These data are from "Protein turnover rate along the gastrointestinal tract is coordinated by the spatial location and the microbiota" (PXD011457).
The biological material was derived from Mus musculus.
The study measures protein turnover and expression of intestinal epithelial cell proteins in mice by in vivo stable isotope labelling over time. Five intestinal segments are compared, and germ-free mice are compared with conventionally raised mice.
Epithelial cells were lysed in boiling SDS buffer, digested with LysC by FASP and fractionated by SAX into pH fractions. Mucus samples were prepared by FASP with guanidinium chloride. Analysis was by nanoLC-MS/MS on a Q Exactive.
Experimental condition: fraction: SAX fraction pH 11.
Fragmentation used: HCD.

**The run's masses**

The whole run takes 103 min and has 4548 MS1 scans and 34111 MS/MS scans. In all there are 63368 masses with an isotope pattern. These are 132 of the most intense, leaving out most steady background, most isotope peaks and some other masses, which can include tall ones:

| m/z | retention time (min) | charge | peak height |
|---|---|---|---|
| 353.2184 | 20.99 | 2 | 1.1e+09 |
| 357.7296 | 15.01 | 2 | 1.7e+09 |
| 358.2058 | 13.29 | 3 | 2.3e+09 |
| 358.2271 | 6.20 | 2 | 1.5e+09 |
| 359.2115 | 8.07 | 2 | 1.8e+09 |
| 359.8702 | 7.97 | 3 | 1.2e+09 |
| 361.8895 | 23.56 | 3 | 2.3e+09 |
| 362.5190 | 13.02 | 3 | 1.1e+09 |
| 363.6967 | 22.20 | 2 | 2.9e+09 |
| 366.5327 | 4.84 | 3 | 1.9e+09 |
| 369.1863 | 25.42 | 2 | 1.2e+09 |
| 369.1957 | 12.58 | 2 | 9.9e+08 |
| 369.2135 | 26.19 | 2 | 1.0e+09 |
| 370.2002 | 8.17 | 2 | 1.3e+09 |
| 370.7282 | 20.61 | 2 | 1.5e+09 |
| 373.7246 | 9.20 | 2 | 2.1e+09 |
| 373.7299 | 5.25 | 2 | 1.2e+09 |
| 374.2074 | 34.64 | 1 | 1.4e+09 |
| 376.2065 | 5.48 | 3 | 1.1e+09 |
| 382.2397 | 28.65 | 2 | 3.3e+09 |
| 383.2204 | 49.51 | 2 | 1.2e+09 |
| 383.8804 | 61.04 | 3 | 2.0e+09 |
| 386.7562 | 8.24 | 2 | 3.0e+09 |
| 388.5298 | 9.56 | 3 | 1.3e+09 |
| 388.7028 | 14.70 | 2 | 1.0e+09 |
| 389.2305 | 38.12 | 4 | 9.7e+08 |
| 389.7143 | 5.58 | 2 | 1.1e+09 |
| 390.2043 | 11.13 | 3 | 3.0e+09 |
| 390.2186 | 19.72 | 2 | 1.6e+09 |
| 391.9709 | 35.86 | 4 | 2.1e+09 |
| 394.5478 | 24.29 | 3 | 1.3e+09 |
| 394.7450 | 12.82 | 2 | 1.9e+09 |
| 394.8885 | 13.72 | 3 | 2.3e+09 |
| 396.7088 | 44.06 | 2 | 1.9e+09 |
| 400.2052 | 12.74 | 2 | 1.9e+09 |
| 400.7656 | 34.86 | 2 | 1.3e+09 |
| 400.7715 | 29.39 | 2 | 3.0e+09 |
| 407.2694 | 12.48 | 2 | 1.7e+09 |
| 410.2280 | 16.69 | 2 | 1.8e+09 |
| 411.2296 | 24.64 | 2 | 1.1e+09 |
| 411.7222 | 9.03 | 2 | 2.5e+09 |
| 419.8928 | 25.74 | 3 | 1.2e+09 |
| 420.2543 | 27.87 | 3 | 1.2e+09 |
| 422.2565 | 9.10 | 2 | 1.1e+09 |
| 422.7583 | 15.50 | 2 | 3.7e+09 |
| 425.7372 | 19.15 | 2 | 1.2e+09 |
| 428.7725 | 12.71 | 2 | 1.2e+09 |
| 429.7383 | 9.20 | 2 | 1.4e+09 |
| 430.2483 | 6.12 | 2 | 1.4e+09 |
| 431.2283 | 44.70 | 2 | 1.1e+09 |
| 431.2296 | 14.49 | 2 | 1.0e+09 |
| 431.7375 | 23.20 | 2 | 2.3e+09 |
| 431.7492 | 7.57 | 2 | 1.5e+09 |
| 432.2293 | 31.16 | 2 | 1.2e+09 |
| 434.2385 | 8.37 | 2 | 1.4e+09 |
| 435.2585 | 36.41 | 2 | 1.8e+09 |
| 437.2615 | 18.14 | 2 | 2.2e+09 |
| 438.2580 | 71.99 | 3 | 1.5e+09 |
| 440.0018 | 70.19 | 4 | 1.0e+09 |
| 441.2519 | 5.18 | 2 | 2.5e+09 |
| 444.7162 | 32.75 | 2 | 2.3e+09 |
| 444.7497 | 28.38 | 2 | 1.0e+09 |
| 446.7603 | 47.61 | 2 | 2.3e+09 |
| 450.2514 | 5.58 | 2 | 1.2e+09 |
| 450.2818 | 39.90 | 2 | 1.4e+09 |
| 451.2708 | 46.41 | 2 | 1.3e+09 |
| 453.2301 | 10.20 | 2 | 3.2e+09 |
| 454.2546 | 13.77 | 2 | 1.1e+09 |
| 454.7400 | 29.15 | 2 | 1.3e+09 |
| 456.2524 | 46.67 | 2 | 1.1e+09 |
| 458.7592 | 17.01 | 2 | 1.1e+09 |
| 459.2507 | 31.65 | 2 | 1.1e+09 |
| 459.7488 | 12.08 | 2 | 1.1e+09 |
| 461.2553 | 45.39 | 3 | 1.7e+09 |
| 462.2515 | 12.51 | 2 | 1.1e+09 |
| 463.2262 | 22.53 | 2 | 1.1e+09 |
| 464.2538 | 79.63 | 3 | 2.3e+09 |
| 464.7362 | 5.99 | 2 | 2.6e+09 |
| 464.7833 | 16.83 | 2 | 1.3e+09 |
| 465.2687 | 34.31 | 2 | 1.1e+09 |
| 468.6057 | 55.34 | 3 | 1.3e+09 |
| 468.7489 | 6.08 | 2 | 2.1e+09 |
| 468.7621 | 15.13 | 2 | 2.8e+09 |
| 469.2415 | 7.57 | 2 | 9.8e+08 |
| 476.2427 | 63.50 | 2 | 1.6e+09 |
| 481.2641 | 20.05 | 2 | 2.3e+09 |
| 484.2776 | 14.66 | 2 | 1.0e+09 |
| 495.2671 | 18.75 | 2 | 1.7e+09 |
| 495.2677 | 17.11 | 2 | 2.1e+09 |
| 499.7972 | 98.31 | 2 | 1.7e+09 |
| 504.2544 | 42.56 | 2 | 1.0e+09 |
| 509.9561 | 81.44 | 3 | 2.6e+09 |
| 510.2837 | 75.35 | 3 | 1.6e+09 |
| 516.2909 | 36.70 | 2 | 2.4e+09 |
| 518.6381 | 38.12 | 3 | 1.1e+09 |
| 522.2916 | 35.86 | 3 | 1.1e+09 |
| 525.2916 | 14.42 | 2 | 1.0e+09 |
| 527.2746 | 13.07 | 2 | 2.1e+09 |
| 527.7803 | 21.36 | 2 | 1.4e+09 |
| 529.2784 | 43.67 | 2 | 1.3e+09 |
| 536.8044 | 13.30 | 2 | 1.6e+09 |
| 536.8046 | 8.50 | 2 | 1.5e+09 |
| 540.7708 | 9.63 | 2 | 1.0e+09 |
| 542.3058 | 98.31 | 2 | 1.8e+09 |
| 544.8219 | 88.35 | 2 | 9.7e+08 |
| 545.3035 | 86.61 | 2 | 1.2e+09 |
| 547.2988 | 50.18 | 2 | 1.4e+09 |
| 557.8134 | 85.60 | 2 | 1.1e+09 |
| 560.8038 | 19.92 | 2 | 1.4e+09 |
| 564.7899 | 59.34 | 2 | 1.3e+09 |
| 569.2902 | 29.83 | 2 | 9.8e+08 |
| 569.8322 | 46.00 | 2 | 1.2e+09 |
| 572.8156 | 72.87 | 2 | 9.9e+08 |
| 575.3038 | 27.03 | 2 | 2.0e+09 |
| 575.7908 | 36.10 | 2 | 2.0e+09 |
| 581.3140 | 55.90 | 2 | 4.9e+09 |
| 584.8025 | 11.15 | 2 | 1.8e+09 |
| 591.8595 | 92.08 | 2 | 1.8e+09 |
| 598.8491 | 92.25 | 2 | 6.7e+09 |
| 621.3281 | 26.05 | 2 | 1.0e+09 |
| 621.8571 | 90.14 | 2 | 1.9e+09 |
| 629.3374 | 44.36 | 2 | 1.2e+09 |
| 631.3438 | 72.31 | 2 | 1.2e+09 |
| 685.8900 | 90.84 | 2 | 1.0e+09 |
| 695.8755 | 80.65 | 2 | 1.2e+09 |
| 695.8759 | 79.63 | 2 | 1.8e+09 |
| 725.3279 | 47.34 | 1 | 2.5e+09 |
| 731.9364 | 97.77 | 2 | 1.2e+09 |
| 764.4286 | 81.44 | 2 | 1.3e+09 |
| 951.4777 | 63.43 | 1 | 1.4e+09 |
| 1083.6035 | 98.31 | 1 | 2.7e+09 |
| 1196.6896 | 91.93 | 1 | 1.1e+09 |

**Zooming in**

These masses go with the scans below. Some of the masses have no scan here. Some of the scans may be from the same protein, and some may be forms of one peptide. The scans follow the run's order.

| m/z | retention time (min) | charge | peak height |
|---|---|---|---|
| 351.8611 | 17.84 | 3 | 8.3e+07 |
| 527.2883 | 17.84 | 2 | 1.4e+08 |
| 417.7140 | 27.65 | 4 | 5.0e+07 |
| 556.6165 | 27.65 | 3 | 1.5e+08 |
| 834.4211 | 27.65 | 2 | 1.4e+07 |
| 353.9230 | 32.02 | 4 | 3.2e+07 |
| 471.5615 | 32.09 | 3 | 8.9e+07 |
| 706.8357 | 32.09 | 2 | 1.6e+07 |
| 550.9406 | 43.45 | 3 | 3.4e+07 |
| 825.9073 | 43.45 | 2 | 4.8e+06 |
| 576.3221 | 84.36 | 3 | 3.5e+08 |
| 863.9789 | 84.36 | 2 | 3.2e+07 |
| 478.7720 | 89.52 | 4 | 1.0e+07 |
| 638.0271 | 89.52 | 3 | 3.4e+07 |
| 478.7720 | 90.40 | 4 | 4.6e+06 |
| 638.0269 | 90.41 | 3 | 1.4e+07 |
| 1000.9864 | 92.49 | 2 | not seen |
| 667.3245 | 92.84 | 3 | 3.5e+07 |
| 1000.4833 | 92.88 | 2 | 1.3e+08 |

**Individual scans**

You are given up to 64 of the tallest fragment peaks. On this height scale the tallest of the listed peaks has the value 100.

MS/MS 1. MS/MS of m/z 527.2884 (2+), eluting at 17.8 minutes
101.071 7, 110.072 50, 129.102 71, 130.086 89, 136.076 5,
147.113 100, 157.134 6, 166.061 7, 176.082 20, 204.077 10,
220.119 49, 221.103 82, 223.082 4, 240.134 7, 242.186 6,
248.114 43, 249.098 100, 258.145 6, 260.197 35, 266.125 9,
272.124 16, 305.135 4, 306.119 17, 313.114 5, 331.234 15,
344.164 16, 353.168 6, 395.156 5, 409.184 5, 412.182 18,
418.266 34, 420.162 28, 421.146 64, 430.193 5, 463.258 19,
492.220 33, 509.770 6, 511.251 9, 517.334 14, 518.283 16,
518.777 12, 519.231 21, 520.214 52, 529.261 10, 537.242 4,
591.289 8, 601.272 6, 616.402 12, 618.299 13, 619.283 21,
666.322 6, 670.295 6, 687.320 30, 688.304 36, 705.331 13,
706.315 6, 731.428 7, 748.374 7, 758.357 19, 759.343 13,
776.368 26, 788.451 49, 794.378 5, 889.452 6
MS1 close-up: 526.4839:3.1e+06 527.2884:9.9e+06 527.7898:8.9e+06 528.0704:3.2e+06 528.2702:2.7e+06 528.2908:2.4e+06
Fragment ions: 101.071 = a1, 110.072 = H immonium, 129.102 = y1-H2O, 130.086 = y1-NH3, 147.113 = y1, 240.134 = int. VSA-H2O, 242.186 = y2-H2O, 248.114 = b2-H2O, 249.098 = b2-NH3, 258.145 = int. VSA, 260.197 = y2, 266.125 = b2, 272.124 = int. GDV, 305.135 = b3-H2O, 306.119 = b3-NH3, 331.234 = y3, 353.168 = b7-H2O 2+, 409.184 = int. HGDV, 418.266 = y4, 420.162 = b4-H2O, 421.146 = b4-NH3, 463.258 = y9 2+, 517.334 = y5, 518.283 = precursor-H2O 2+, 518.777 = precursor-NH3 2+, 519.231 = b5-H2O, 520.214 = b5-NH3, 537.242 = b5, 616.402 = y6, 618.299 = b6-H2O, 619.283 = b6-NH3, 705.331 = b7-H2O, 706.315 = b7-NH3, 731.428 = y7, 776.368 = b8-H2O, 788.451 = y8, 794.378 = b8, 889.452 = b9-H2O
Ranked matches:
* QHGDVVSAIK [0.99]
Protein: Na(+)/H(+) exchange regulatory cofactor NHE-RF1 (Nherf1, P70441)

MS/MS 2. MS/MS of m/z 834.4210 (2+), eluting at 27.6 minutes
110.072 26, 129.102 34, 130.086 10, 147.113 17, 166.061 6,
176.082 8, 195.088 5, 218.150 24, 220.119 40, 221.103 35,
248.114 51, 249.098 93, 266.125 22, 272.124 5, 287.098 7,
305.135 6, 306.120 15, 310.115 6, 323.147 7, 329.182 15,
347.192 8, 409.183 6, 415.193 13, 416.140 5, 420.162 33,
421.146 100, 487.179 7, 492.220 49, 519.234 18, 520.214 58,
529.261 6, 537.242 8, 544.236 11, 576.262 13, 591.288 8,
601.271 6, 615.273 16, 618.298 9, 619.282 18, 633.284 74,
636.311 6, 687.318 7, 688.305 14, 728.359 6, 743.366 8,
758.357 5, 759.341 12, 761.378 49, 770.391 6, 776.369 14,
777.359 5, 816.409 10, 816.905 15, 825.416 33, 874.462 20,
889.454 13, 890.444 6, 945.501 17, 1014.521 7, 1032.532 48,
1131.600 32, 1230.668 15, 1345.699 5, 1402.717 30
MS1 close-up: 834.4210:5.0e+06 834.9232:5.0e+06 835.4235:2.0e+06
Compared with scan 1, this peptide measures about 614.27 Da heavier. The peaks in common include that scan's b2, b5 and y1. Shifted by that mass: that scan's y2 to 874.462 (y9 here), y3 to 945.501 (y10 here), y4 to 1032.532 (y11 here), y5 to 1131.600 (y12 here), y6 to 1230.668 (y13 here).
Fragment ions: 110.072 = H immonium, 129.102 = y1-H2O, 130.086 = y1-NH3, 147.113 = y1, 195.088 = int. HG, 218.150 = y2, 248.114 = b2-H2O, 249.098 = b2-NH3, 266.125 = b2, 272.124 = int. GDV, 287.098 = int. GGGD, 305.135 = b3-H2O, 306.120 = b3-NH3, 310.115 = int. HGD, 323.147 = b3, 329.182 = y3-H2O, 347.192 = y3, 409.183 = int. HGDV, 420.162 = b4-H2O, 421.146 = b4-NH3, 520.214 = b5-NH3, 537.242 = b5, 576.262 = y6, 615.273 = y7-H2O, 618.298 = b6-H2O, 619.282 = b6-NH3, 633.284 = y7, 636.311 = b6, 743.366 = y8-H2O, 761.378 = y8, 770.391 = y16 2+, 776.369 = b8-H2O, 777.359 = b8-NH3, 825.416 = precursor-H2O 2+, 874.462 = y9, 889.454 = b9-H2O, 890.444 = b9-NH3, 945.501 = y10, 1014.521 = y11-H2O, 1032.532 = y11, 1131.600 = y12, 1230.668 = y13, 1345.699 = y14, 1402.717 = y15
Ranked matches:
* QHGDVVSAIKGGGDEAK [0.99]
Protein: Na(+)/H(+) exchange regulatory cofactor NHE-RF1 (Nherf1, P70441)

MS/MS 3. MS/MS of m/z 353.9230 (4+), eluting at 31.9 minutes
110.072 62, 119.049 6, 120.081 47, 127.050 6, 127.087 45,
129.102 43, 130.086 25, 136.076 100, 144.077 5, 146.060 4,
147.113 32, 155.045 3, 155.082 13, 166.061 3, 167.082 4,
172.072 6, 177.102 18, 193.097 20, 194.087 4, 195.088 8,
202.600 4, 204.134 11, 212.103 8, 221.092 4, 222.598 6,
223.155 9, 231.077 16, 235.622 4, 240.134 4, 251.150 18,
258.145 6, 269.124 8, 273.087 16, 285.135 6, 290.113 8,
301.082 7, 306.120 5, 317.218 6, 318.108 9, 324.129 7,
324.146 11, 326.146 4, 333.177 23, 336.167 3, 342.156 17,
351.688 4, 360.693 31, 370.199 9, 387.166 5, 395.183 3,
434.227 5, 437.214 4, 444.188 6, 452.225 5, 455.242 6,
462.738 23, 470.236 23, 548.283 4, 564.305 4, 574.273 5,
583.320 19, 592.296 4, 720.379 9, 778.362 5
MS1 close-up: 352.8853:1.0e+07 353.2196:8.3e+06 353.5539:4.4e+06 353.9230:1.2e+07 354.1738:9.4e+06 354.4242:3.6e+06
Fragment ions: 110.072 = H immonium, 120.081 = F immonium, 127.087 = a2, 129.102 = y1-H2O, 130.086 = y1-NH3, 136.076 = Y immonium, 144.077 = int. NG-CO, 147.113 = y1, 155.082 = b2, 172.072 = int. NG, 193.097 = int. GY-CO, 195.088 = int. HG, 212.103 = int. PN, 221.092 = int. GY, 223.155 = int. HL-CO, 235.622 = y4 2+, 251.150 = int. HL, 258.145 = y2-H2O, 269.124 = b3, 285.135 = int. FH, 306.120 = int. HGE-H2O, 324.129 = int. HGE, 326.146 = b4, 333.177 = y3, 342.156 = int. GFH, 351.688 = y6-H2O 2+, 360.693 = y6 2+, 434.227 = y7 2+, 437.214 = int. LHGE, 452.225 = y4-H2O, 455.242 = int. GFHL, 462.738 = y8 2+, 470.236 = y4, 583.320 = y5, 720.379 = y6
Ranked matches:
* GPNGYGFHLHGEK [0.99]
Protein: Na(+)/H(+) exchange regulatory cofactor NHE-RF1 (Nherf1, P70441)

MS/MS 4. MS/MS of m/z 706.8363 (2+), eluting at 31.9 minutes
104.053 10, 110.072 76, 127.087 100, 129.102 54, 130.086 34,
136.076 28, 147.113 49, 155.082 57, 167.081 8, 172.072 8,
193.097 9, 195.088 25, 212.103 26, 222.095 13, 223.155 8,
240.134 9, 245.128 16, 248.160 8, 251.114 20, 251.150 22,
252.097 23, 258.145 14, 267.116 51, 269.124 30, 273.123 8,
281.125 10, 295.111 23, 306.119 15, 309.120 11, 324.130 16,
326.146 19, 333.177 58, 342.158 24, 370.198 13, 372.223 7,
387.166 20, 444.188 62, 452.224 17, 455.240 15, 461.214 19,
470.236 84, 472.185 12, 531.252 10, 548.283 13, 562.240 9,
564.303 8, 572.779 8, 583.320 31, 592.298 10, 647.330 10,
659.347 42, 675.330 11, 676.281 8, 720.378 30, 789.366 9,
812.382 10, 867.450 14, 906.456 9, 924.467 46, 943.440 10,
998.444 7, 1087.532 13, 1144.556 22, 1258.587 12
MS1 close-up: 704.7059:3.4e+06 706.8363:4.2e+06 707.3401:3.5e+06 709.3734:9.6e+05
The same neutral mass as scan 3, at another charge and at about the same time. Recurring here: that scan's b2, b3, b4, y1, y3, y4, y5 and y6.
Fragment ions: 110.072 = H immonium, 127.087 = a2, 129.102 = y1-H2O, 130.086 = y1-NH3, 136.076 = Y immonium, 147.113 = y1, 155.082 = b2, 172.072 = int. NG, 195.088 = int. HG, 212.103 = int. PN, 223.155 = int. HL-CO, 251.114 = b3-H2O, 251.150 = int. HL, 252.097 = b3-NH3, 258.145 = y2-H2O, 269.124 = b3, 306.119 = int. HGE-H2O, 309.120 = b4-NH3, 324.130 = int. HGE, 326.146 = b4, 333.177 = y3, 342.158 = int. GFH, 452.224 = y4-H2O, 455.240 = int. GFHL, 470.236 = y4, 472.185 = b5-NH3, 572.779 = y10 2+, 583.320 = y5, 720.378 = y6, 867.450 = y7, 906.456 = y8-H2O, 924.467 = y8, 943.440 = b9, 1087.532 = y9, 1144.556 = y10, 1258.587 = y11
Ranked matches:
* GPNGYGFHLHGEK [0.99]
Protein: Na(+)/H(+) exchange regulatory cofactor NHE-RF1 (Nherf1, P70441)

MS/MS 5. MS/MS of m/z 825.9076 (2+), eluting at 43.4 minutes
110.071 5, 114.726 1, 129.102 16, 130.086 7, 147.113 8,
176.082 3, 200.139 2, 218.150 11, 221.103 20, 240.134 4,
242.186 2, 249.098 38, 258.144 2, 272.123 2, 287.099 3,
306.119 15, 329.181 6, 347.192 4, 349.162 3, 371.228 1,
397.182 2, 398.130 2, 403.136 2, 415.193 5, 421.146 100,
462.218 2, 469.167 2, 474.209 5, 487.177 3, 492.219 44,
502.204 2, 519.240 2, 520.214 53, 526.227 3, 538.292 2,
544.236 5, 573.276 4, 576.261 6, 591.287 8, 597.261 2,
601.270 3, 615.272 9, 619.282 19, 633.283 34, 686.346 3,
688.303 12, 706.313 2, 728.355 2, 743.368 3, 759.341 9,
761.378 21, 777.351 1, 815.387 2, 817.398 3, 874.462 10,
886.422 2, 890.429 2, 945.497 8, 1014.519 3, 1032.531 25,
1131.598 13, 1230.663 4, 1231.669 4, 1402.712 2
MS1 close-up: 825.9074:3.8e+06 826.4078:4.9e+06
Against scan 2, this peptide measures about 17.03 Da lighter. Shared peaks include that scan's y7, y8, y9, y10, y11, y12, y13 and y15. Shifted by that mass: that scan's b2 to 249.098, b3 to 306.119, b5 to 520.214, b6 to 619.282.
Fragment ions: 110.071 = H immonium, 129.102 = y1-H2O, 130.086 = y1-NH3, 147.113 = y1, 200.139 = y2-H2O, 218.150 = y2, 221.103 = a2, 240.134 = int. VSA-H2O, 242.186 = int. IK, 249.098 = b2, 258.144 = int. VSA, 272.123 = int. GDV, 287.099 = int. GGGD, 306.119 = b3, 329.181 = y3-H2O, 347.192 = y3, 371.228 = int. VSAI, 403.136 = b4-H2O, 421.146 = b4, 462.218 = y4, 492.219 = a5, 502.204 = b5-H2O, 519.240 = y5, 520.214 = b5, 576.261 = y6, 591.287 = a6, 601.270 = b6-H2O, 615.272 = y7-H2O, 619.282 = b6, 633.283 = y7, 688.303 = b7-H2O, 706.313 = b7, 743.368 = y8-H2O, 759.341 = b8-H2O, 761.378 = y8, 777.351 = b8, 817.398 = precursor-NH3 2+, 874.462 = y9, 890.429 = b9, 945.497 = y10, 1014.519 = y11-H2O, 1032.531 = y11, 1131.598 = y12, 1230.663 = y13, 1231.669 = y13 13C, 1402.712 = y15
Ranked matches:
* (-17.03)-QHGDVVSAIKGGGDEAK [0.99]
Protein: Na(+)/H(+) exchange regulatory cofactor NHE-RF1 (Nherf1, P70441)

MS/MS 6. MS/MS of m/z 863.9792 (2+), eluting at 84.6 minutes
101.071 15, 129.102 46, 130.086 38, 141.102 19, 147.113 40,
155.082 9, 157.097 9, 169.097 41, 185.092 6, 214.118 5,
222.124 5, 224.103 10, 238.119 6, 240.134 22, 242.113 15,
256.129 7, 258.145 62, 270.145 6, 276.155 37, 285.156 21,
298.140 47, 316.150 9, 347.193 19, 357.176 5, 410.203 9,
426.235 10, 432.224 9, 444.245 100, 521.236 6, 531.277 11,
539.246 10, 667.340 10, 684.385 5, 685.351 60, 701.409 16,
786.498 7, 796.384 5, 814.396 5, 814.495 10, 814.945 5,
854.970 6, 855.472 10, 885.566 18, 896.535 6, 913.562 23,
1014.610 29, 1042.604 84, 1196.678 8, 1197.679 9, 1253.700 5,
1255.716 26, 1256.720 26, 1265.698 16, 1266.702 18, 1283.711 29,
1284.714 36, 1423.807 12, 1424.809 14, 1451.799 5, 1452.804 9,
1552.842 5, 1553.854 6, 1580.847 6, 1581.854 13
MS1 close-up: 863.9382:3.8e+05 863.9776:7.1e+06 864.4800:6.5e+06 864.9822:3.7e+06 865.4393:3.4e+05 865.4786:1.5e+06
Fragment ions: 101.071 = Q immonium, 129.102 = a2, 130.086 = y1-NH3, 141.102 = int. PA-CO, 147.113 = y1, 155.082 = int. PG, 157.097 = b2, 169.097 = int. PA, 185.092 = int. SP, 224.103 = int. PGS-H2O, 238.119 = int. SPA-H2O, 242.113 = int. PGS, 256.129 = int. SPA, 258.145 = y2-H2O, 276.155 = y2, 285.156 = b3, 298.140 = int. PAE, 347.193 = y3, 410.203 = int. PGSPA, 426.235 = y4-H2O, 432.224 = b4, 444.245 = y4, 531.277 = y5, 539.246 = int. PGSPAE, 667.340 = y7-H2O, 684.385 = b6-NH3, 685.351 = y7, 701.409 = b6, 786.498 = a7, 796.384 = y8-H2O, 814.396 = y8, 814.495 = b7, 854.970 = precursor-H2O 2+, 855.472 = precursor-NH3 2+, 885.566 = a8, 896.535 = b8-NH3, 913.562 = b8, 1014.610 = a9, 1042.604 = b9, 1196.678 = b11, 1197.679 = b11 13C, 1255.716 = a12, 1256.720 = a12 13C, 1265.698 = b12-H2O, 1266.702 = b12-H2O 13C, 1283.711 = b12, 1284.714 = b12 13C, 1423.807 = a14, 1424.809 = a14 13C, 1451.799 = b14, 1452.804 = b14 13C, 1552.842 = y14-H2O, 1553.854 = y14-H2O 13C, 1580.847 = b15
Ranked matches:
* VGQFIRLVEPGSPAEK [0.99]
Protein: Na(+)/H(+) exchange regulatory cofactor NHE-RF1 (Nherf1, P70441)

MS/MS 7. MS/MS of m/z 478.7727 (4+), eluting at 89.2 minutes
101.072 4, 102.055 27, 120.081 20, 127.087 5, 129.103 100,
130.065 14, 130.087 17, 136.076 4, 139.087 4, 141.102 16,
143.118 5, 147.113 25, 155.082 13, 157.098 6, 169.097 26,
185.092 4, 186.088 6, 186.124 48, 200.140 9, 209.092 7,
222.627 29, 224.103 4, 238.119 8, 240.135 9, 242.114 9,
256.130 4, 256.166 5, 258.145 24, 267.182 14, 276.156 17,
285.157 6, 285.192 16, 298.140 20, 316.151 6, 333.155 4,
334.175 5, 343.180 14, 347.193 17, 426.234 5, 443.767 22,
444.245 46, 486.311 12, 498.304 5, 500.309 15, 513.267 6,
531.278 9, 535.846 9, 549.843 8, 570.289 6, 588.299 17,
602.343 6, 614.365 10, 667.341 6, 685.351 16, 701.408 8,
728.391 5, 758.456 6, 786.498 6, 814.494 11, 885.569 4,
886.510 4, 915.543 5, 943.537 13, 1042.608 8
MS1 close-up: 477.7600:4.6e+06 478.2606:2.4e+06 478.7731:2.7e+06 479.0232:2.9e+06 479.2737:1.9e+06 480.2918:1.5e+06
Relative to scan 6, the neutral mass is about 185.12 Da heavier. The peaks in common include scan 6's y1, y2, y3, y4, y5 and y7.
Fragment ions: 101.072 = Q immonium, 102.055 = E immonium, 120.081 = F immonium, 127.087 = int. PG-CO, 129.103 = y1-H2O, 130.087 = y1-NH3, 147.113 = y1, 155.082 = int. PG, 157.098 = int. VG, 169.097 = b2-NH3, 185.092 = int. SP, 186.088 = int. GQ, 186.124 = b2, 222.627 = y4 2+, 224.103 = int. PGS-H2O, 238.119 = int. SPA-H2O, 242.114 = int. PGS, 256.130 = int. SPA, 258.145 = y2-H2O, 267.182 = b3-H2O, 276.156 = y2, 285.157 = int. VGQ, 285.192 = b3, 298.140 = int. PAE, 333.155 = int. GQF, 334.175 = y7-H2O 2+, 343.180 = y7 2+, 347.193 = y3, 426.234 = y4-H2O, 443.767 = b8 2+, 444.245 = y4, 498.304 = int. RLVE, 500.309 = b9 2+, 513.267 = y5-H2O, 531.278 = y5, 549.843 = b10 2+, 570.289 = y6-H2O, 588.299 = y6, 614.365 = b11 2+, 667.341 = y7-H2O, 685.351 = y7
Ranked matches:
* GKVGQFIRLVEPGSPAEK [0.99]
Protein: Na(+)/H(+) exchange regulatory cofactor NHE-RF1 (Nherf1, P70441)

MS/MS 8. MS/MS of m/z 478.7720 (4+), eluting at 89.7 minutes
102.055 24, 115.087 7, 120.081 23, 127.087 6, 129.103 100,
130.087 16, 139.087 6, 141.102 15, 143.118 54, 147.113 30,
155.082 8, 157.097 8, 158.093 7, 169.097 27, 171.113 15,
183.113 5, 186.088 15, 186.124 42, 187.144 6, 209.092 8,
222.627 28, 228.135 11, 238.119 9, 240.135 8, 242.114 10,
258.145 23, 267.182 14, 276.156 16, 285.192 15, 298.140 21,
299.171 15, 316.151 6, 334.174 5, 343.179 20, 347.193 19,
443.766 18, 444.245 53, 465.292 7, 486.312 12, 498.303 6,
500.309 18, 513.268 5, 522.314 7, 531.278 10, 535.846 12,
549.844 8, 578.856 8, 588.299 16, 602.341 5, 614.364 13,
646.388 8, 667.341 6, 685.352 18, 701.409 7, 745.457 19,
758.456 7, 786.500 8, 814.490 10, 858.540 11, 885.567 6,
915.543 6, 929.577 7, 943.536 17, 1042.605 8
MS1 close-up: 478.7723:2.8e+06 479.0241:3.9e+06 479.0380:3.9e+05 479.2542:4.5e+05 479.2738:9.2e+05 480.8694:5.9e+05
Same precursor as scan 7. Recurring here: that scan's y2, y3, y4, y4 2+, y5, y6, y7 and y7 2+.
Fragment ions: 102.055 = E immonium, 120.081 = F immonium, 127.087 = int. PG-CO, 129.103 = y1-H2O, 130.087 = y1-NH3, 147.113 = y1, 155.082 = int. PG, 157.097 = int. VG, 158.093 = int. GQ-CO, 169.097 = b2-NH3, 186.088 = int. GQ, 186.124 = b2, 222.627 = y4 2+, 242.114 = int. PGS, 258.145 = y2-H2O, 267.182 = b3-H2O, 276.156 = y2, 285.192 = b3, 298.140 = int. PAE, 334.174 = y7-H2O 2+, 343.179 = y7 2+, 347.193 = y3, 443.766 = b8 2+, 444.245 = y4, 498.303 = int. RLVE, 500.309 = b9 2+, 513.268 = y5-H2O, 531.278 = y5, 549.844 = b10 2+, 588.299 = y6, 614.364 = b11 2+, 667.341 = y7-H2O, 685.352 = y7
Ranked matches:
* GKVGQFIRLVEPGSPAEK [0.99]
Protein: Na(+)/H(+) exchange regulatory cofactor NHE-RF1 (Nherf1, P70441)

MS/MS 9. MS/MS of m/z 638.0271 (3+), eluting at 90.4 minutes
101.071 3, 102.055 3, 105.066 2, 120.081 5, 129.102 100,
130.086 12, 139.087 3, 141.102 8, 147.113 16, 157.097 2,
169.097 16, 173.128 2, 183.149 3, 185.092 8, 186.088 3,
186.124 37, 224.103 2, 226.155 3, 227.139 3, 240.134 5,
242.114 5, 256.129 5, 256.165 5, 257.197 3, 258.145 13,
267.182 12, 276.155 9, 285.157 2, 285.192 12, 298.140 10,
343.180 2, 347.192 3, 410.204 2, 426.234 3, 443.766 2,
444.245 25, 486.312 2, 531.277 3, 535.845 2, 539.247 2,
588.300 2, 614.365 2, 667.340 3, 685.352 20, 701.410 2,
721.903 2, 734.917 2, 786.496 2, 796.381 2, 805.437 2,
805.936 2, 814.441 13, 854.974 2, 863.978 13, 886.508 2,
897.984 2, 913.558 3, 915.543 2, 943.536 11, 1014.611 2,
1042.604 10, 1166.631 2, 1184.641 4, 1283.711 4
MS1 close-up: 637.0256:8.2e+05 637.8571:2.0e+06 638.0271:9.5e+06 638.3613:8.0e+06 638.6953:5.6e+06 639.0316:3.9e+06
The same neutral mass as scan 8, at another charge. Shared peaks include scan 8's y1, y2, y3, y4, y5, y6, y7 and y7 2+.
Fragment ions: 101.071 = Q immonium, 102.055 = E immonium, 120.081 = F immonium, 129.102 = y1-H2O, 130.086 = y1-NH3, 147.113 = y1, 157.097 = int. VG, 169.097 = b2-NH3, 185.092 = int. SP, 186.088 = int. GQ, 186.124 = b2, 224.103 = int. PGS-H2O, 242.114 = int. PGS, 256.129 = int. SPA, 257.197 = a3, 258.145 = y2-H2O, 267.182 = b3-H2O, 276.155 = y2, 285.157 = int. VGQ, 285.192 = b3, 298.140 = int. PAE, 343.180 = y7 2+, 347.192 = y3, 410.204 = int. PGSPA, 426.234 = y4-H2O, 443.766 = b8 2+, 444.245 = y4, 531.277 = y5, 539.247 = int. PGSPAE, 588.300 = y6, 614.365 = b11 2+, 667.340 = y7-H2O, 685.352 = y7, 721.903 = y13 2+, 734.917 = b14 2+, 796.381 = y8-H2O, 805.437 = y15-H2O 2+, 805.936 = y15-NH3 2+, 814.441 = y15 2+, 854.974 = y16-H2O 2+, 863.978 = y16 2+
Ranked matches:
* GKVGQFIRLVEPGSPAEK [0.99]
Protein: Na(+)/H(+) exchange regulatory cofactor NHE-RF1 (Nherf1, P70441)

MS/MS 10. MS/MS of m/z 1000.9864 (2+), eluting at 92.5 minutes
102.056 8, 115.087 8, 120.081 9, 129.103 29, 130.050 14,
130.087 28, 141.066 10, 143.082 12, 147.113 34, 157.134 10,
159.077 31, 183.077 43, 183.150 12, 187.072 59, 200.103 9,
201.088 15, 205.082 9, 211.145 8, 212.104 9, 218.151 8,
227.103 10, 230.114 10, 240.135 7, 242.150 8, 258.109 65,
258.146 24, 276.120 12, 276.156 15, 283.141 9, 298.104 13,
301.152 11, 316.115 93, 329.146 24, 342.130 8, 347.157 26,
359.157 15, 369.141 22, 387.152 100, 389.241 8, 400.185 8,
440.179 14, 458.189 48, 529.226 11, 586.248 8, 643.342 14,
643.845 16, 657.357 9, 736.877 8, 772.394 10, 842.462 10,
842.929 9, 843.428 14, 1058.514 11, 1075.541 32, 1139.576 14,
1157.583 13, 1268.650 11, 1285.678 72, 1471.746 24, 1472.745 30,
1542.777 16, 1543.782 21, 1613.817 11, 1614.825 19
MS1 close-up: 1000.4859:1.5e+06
Fragment ions: 102.056 = E immonium, 129.103 = y1-H2O, 130.087 = y1-NH3, 147.113 = y1, 200.103 = int. AAG, 258.109 = int. ADA, 258.146 = y2-H2O, 276.156 = y2, 329.146 = int. ADAA, 389.241 = y3, 643.342 = y10 2+, 643.845 = y10 2+ 13C, 842.929 = y15 2+, 843.428 = y15 2+ 13C, 1058.514 = y8-NH3, 1075.541 = y8, 1268.650 = y10-NH3, 1285.678 = y10, 1471.746 = y12, 1472.745 = y12 13C, 1542.777 = y13, 1543.782 = y13 13C, 1613.817 = y14, 1614.825 = y14 13C
Ranked matches:
* (+43.01)-SADAAAGEPLPRLC(+57.02)C(+57.02)LEK [0.50]
Protein: Na(+)/H(+) exchange regulatory cofactor NHE-RF1 (Nherf1, P70441), if the peptide is right

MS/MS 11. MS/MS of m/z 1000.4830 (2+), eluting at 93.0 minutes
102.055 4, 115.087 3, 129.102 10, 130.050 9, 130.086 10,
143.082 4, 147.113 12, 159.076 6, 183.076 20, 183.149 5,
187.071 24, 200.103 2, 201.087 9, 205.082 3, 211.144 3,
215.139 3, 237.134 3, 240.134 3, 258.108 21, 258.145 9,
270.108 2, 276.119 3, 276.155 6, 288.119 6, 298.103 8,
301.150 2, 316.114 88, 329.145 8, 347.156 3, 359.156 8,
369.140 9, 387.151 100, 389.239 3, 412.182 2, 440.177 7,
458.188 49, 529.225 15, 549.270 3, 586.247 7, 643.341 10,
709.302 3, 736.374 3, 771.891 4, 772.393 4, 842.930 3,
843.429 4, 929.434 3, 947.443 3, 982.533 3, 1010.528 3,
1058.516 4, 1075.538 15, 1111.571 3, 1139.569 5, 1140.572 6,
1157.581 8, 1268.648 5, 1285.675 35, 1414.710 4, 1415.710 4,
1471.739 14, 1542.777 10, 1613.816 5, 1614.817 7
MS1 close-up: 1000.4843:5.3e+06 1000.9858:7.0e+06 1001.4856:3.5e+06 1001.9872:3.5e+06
Fragment ions: 102.055 = a1, 115.087 = int. AA-CO, 129.102 = y1-H2O, 130.050 = b1, 130.086 = y1-NH3, 143.082 = int. AA, 147.113 = y1, 159.076 = int. AD-CO, 183.076 = b2-H2O, 183.149 = int. PL-CO, 187.071 = int. AD, 200.103 = int. AAG, 201.087 = b2, 211.144 = int. PL, 258.108 = int. ADA, 258.145 = y2-H2O, 276.155 = y2, 288.119 = a3, 298.103 = b3-H2O, 316.114 = b3, 329.145 = int. ADAA, 359.156 = a4, 369.140 = b4-H2O, 387.151 = b4, 389.239 = y3, 440.177 = b5-H2O, 458.188 = b5, 529.225 = b6, 549.270 = y4, 586.247 = b7, 643.341 = y10 2+, 709.302 = y5, 736.374 = y12 2+, 771.891 = y13 2+, 772.393 = y13 2+ 13C, 842.930 = y15 2+, 843.429 = y15 2+ 13C, 1058.516 = y8-NH3, 1075.538 = y8, 1268.648 = y10-NH3, 1285.675 = y10, 1414.710 = y11, 1415.710 = y11 13C, 1471.739 = y12, 1542.777 = y13, 1613.816 = y14, 1614.817 = y14 13C
Ranked matches:
* (+42.01)-SADAAAGEPLPRLC(+57.02)C(+57.02)LEK [0.99]
Protein: Na(+)/H(+) exchange regulatory cofactor NHE-RF1 (Nherf1, P70441)

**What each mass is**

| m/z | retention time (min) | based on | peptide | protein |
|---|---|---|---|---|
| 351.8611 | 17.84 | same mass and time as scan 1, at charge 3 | QHGDVVSAIK | Nherf1 |
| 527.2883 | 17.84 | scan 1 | QHGDVVSAIK | Nherf1 |
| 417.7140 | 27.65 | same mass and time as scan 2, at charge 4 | QHGDVVSAIKGGGDEAK | Nherf1 |
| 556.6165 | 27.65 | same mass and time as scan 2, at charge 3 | QHGDVVSAIKGGGDEAK | Nherf1 |
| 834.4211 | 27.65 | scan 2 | QHGDVVSAIKGGGDEAK | Nherf1 |
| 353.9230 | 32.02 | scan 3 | GPNGYGFHLHGEK | Nherf1 |
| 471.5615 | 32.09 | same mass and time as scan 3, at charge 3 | GPNGYGFHLHGEK | Nherf1 |
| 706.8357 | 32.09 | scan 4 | GPNGYGFHLHGEK | Nherf1 |
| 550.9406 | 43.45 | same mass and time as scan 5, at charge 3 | (-17.03)-QHGDVVSAIKGGGDEAK | Nherf1 |
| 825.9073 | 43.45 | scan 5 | (-17.03)-QHGDVVSAIKGGGDEAK | Nherf1 |
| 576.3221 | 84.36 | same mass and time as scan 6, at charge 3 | VGQFIRLVEPGSPAEK | Nherf1 |
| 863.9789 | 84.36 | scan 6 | VGQFIRLVEPGSPAEK | Nherf1 |
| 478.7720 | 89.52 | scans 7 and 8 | GKVGQFIRLVEPGSPAEK | Nherf1 |
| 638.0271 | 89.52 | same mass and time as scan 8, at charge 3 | GKVGQFIRLVEPGSPAEK | Nherf1 |
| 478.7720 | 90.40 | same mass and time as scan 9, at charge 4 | GKVGQFIRLVEPGSPAEK | Nherf1 |
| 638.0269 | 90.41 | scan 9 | GKVGQFIRLVEPGSPAEK | Nherf1 |
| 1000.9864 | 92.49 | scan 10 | (+43.01)-SADAAAGEPLPRLC(+57.02)C(+57.02)LEK (uncertain) | Nherf1, if the peptide is right |
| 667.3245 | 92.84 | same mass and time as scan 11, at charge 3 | (+42.01)-SADAAAGEPLPRLC(+57.02)C(+57.02)LEK | Nherf1 |
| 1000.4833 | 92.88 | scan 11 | (+42.01)-SADAAAGEPLPRLC(+57.02)C(+57.02)LEK | Nherf1 |

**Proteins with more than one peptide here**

- Scans 1, 2, 3, 4, 5, 6, 7, 8, 9 and 11: 6 peptides of Na(+)/H(+) exchange regulatory cofactor NHE-RF1 (Nherf1, P70441). These scans cover residues 2-50 and 206-222 of its 355 residues. Scan 10 may belong here too.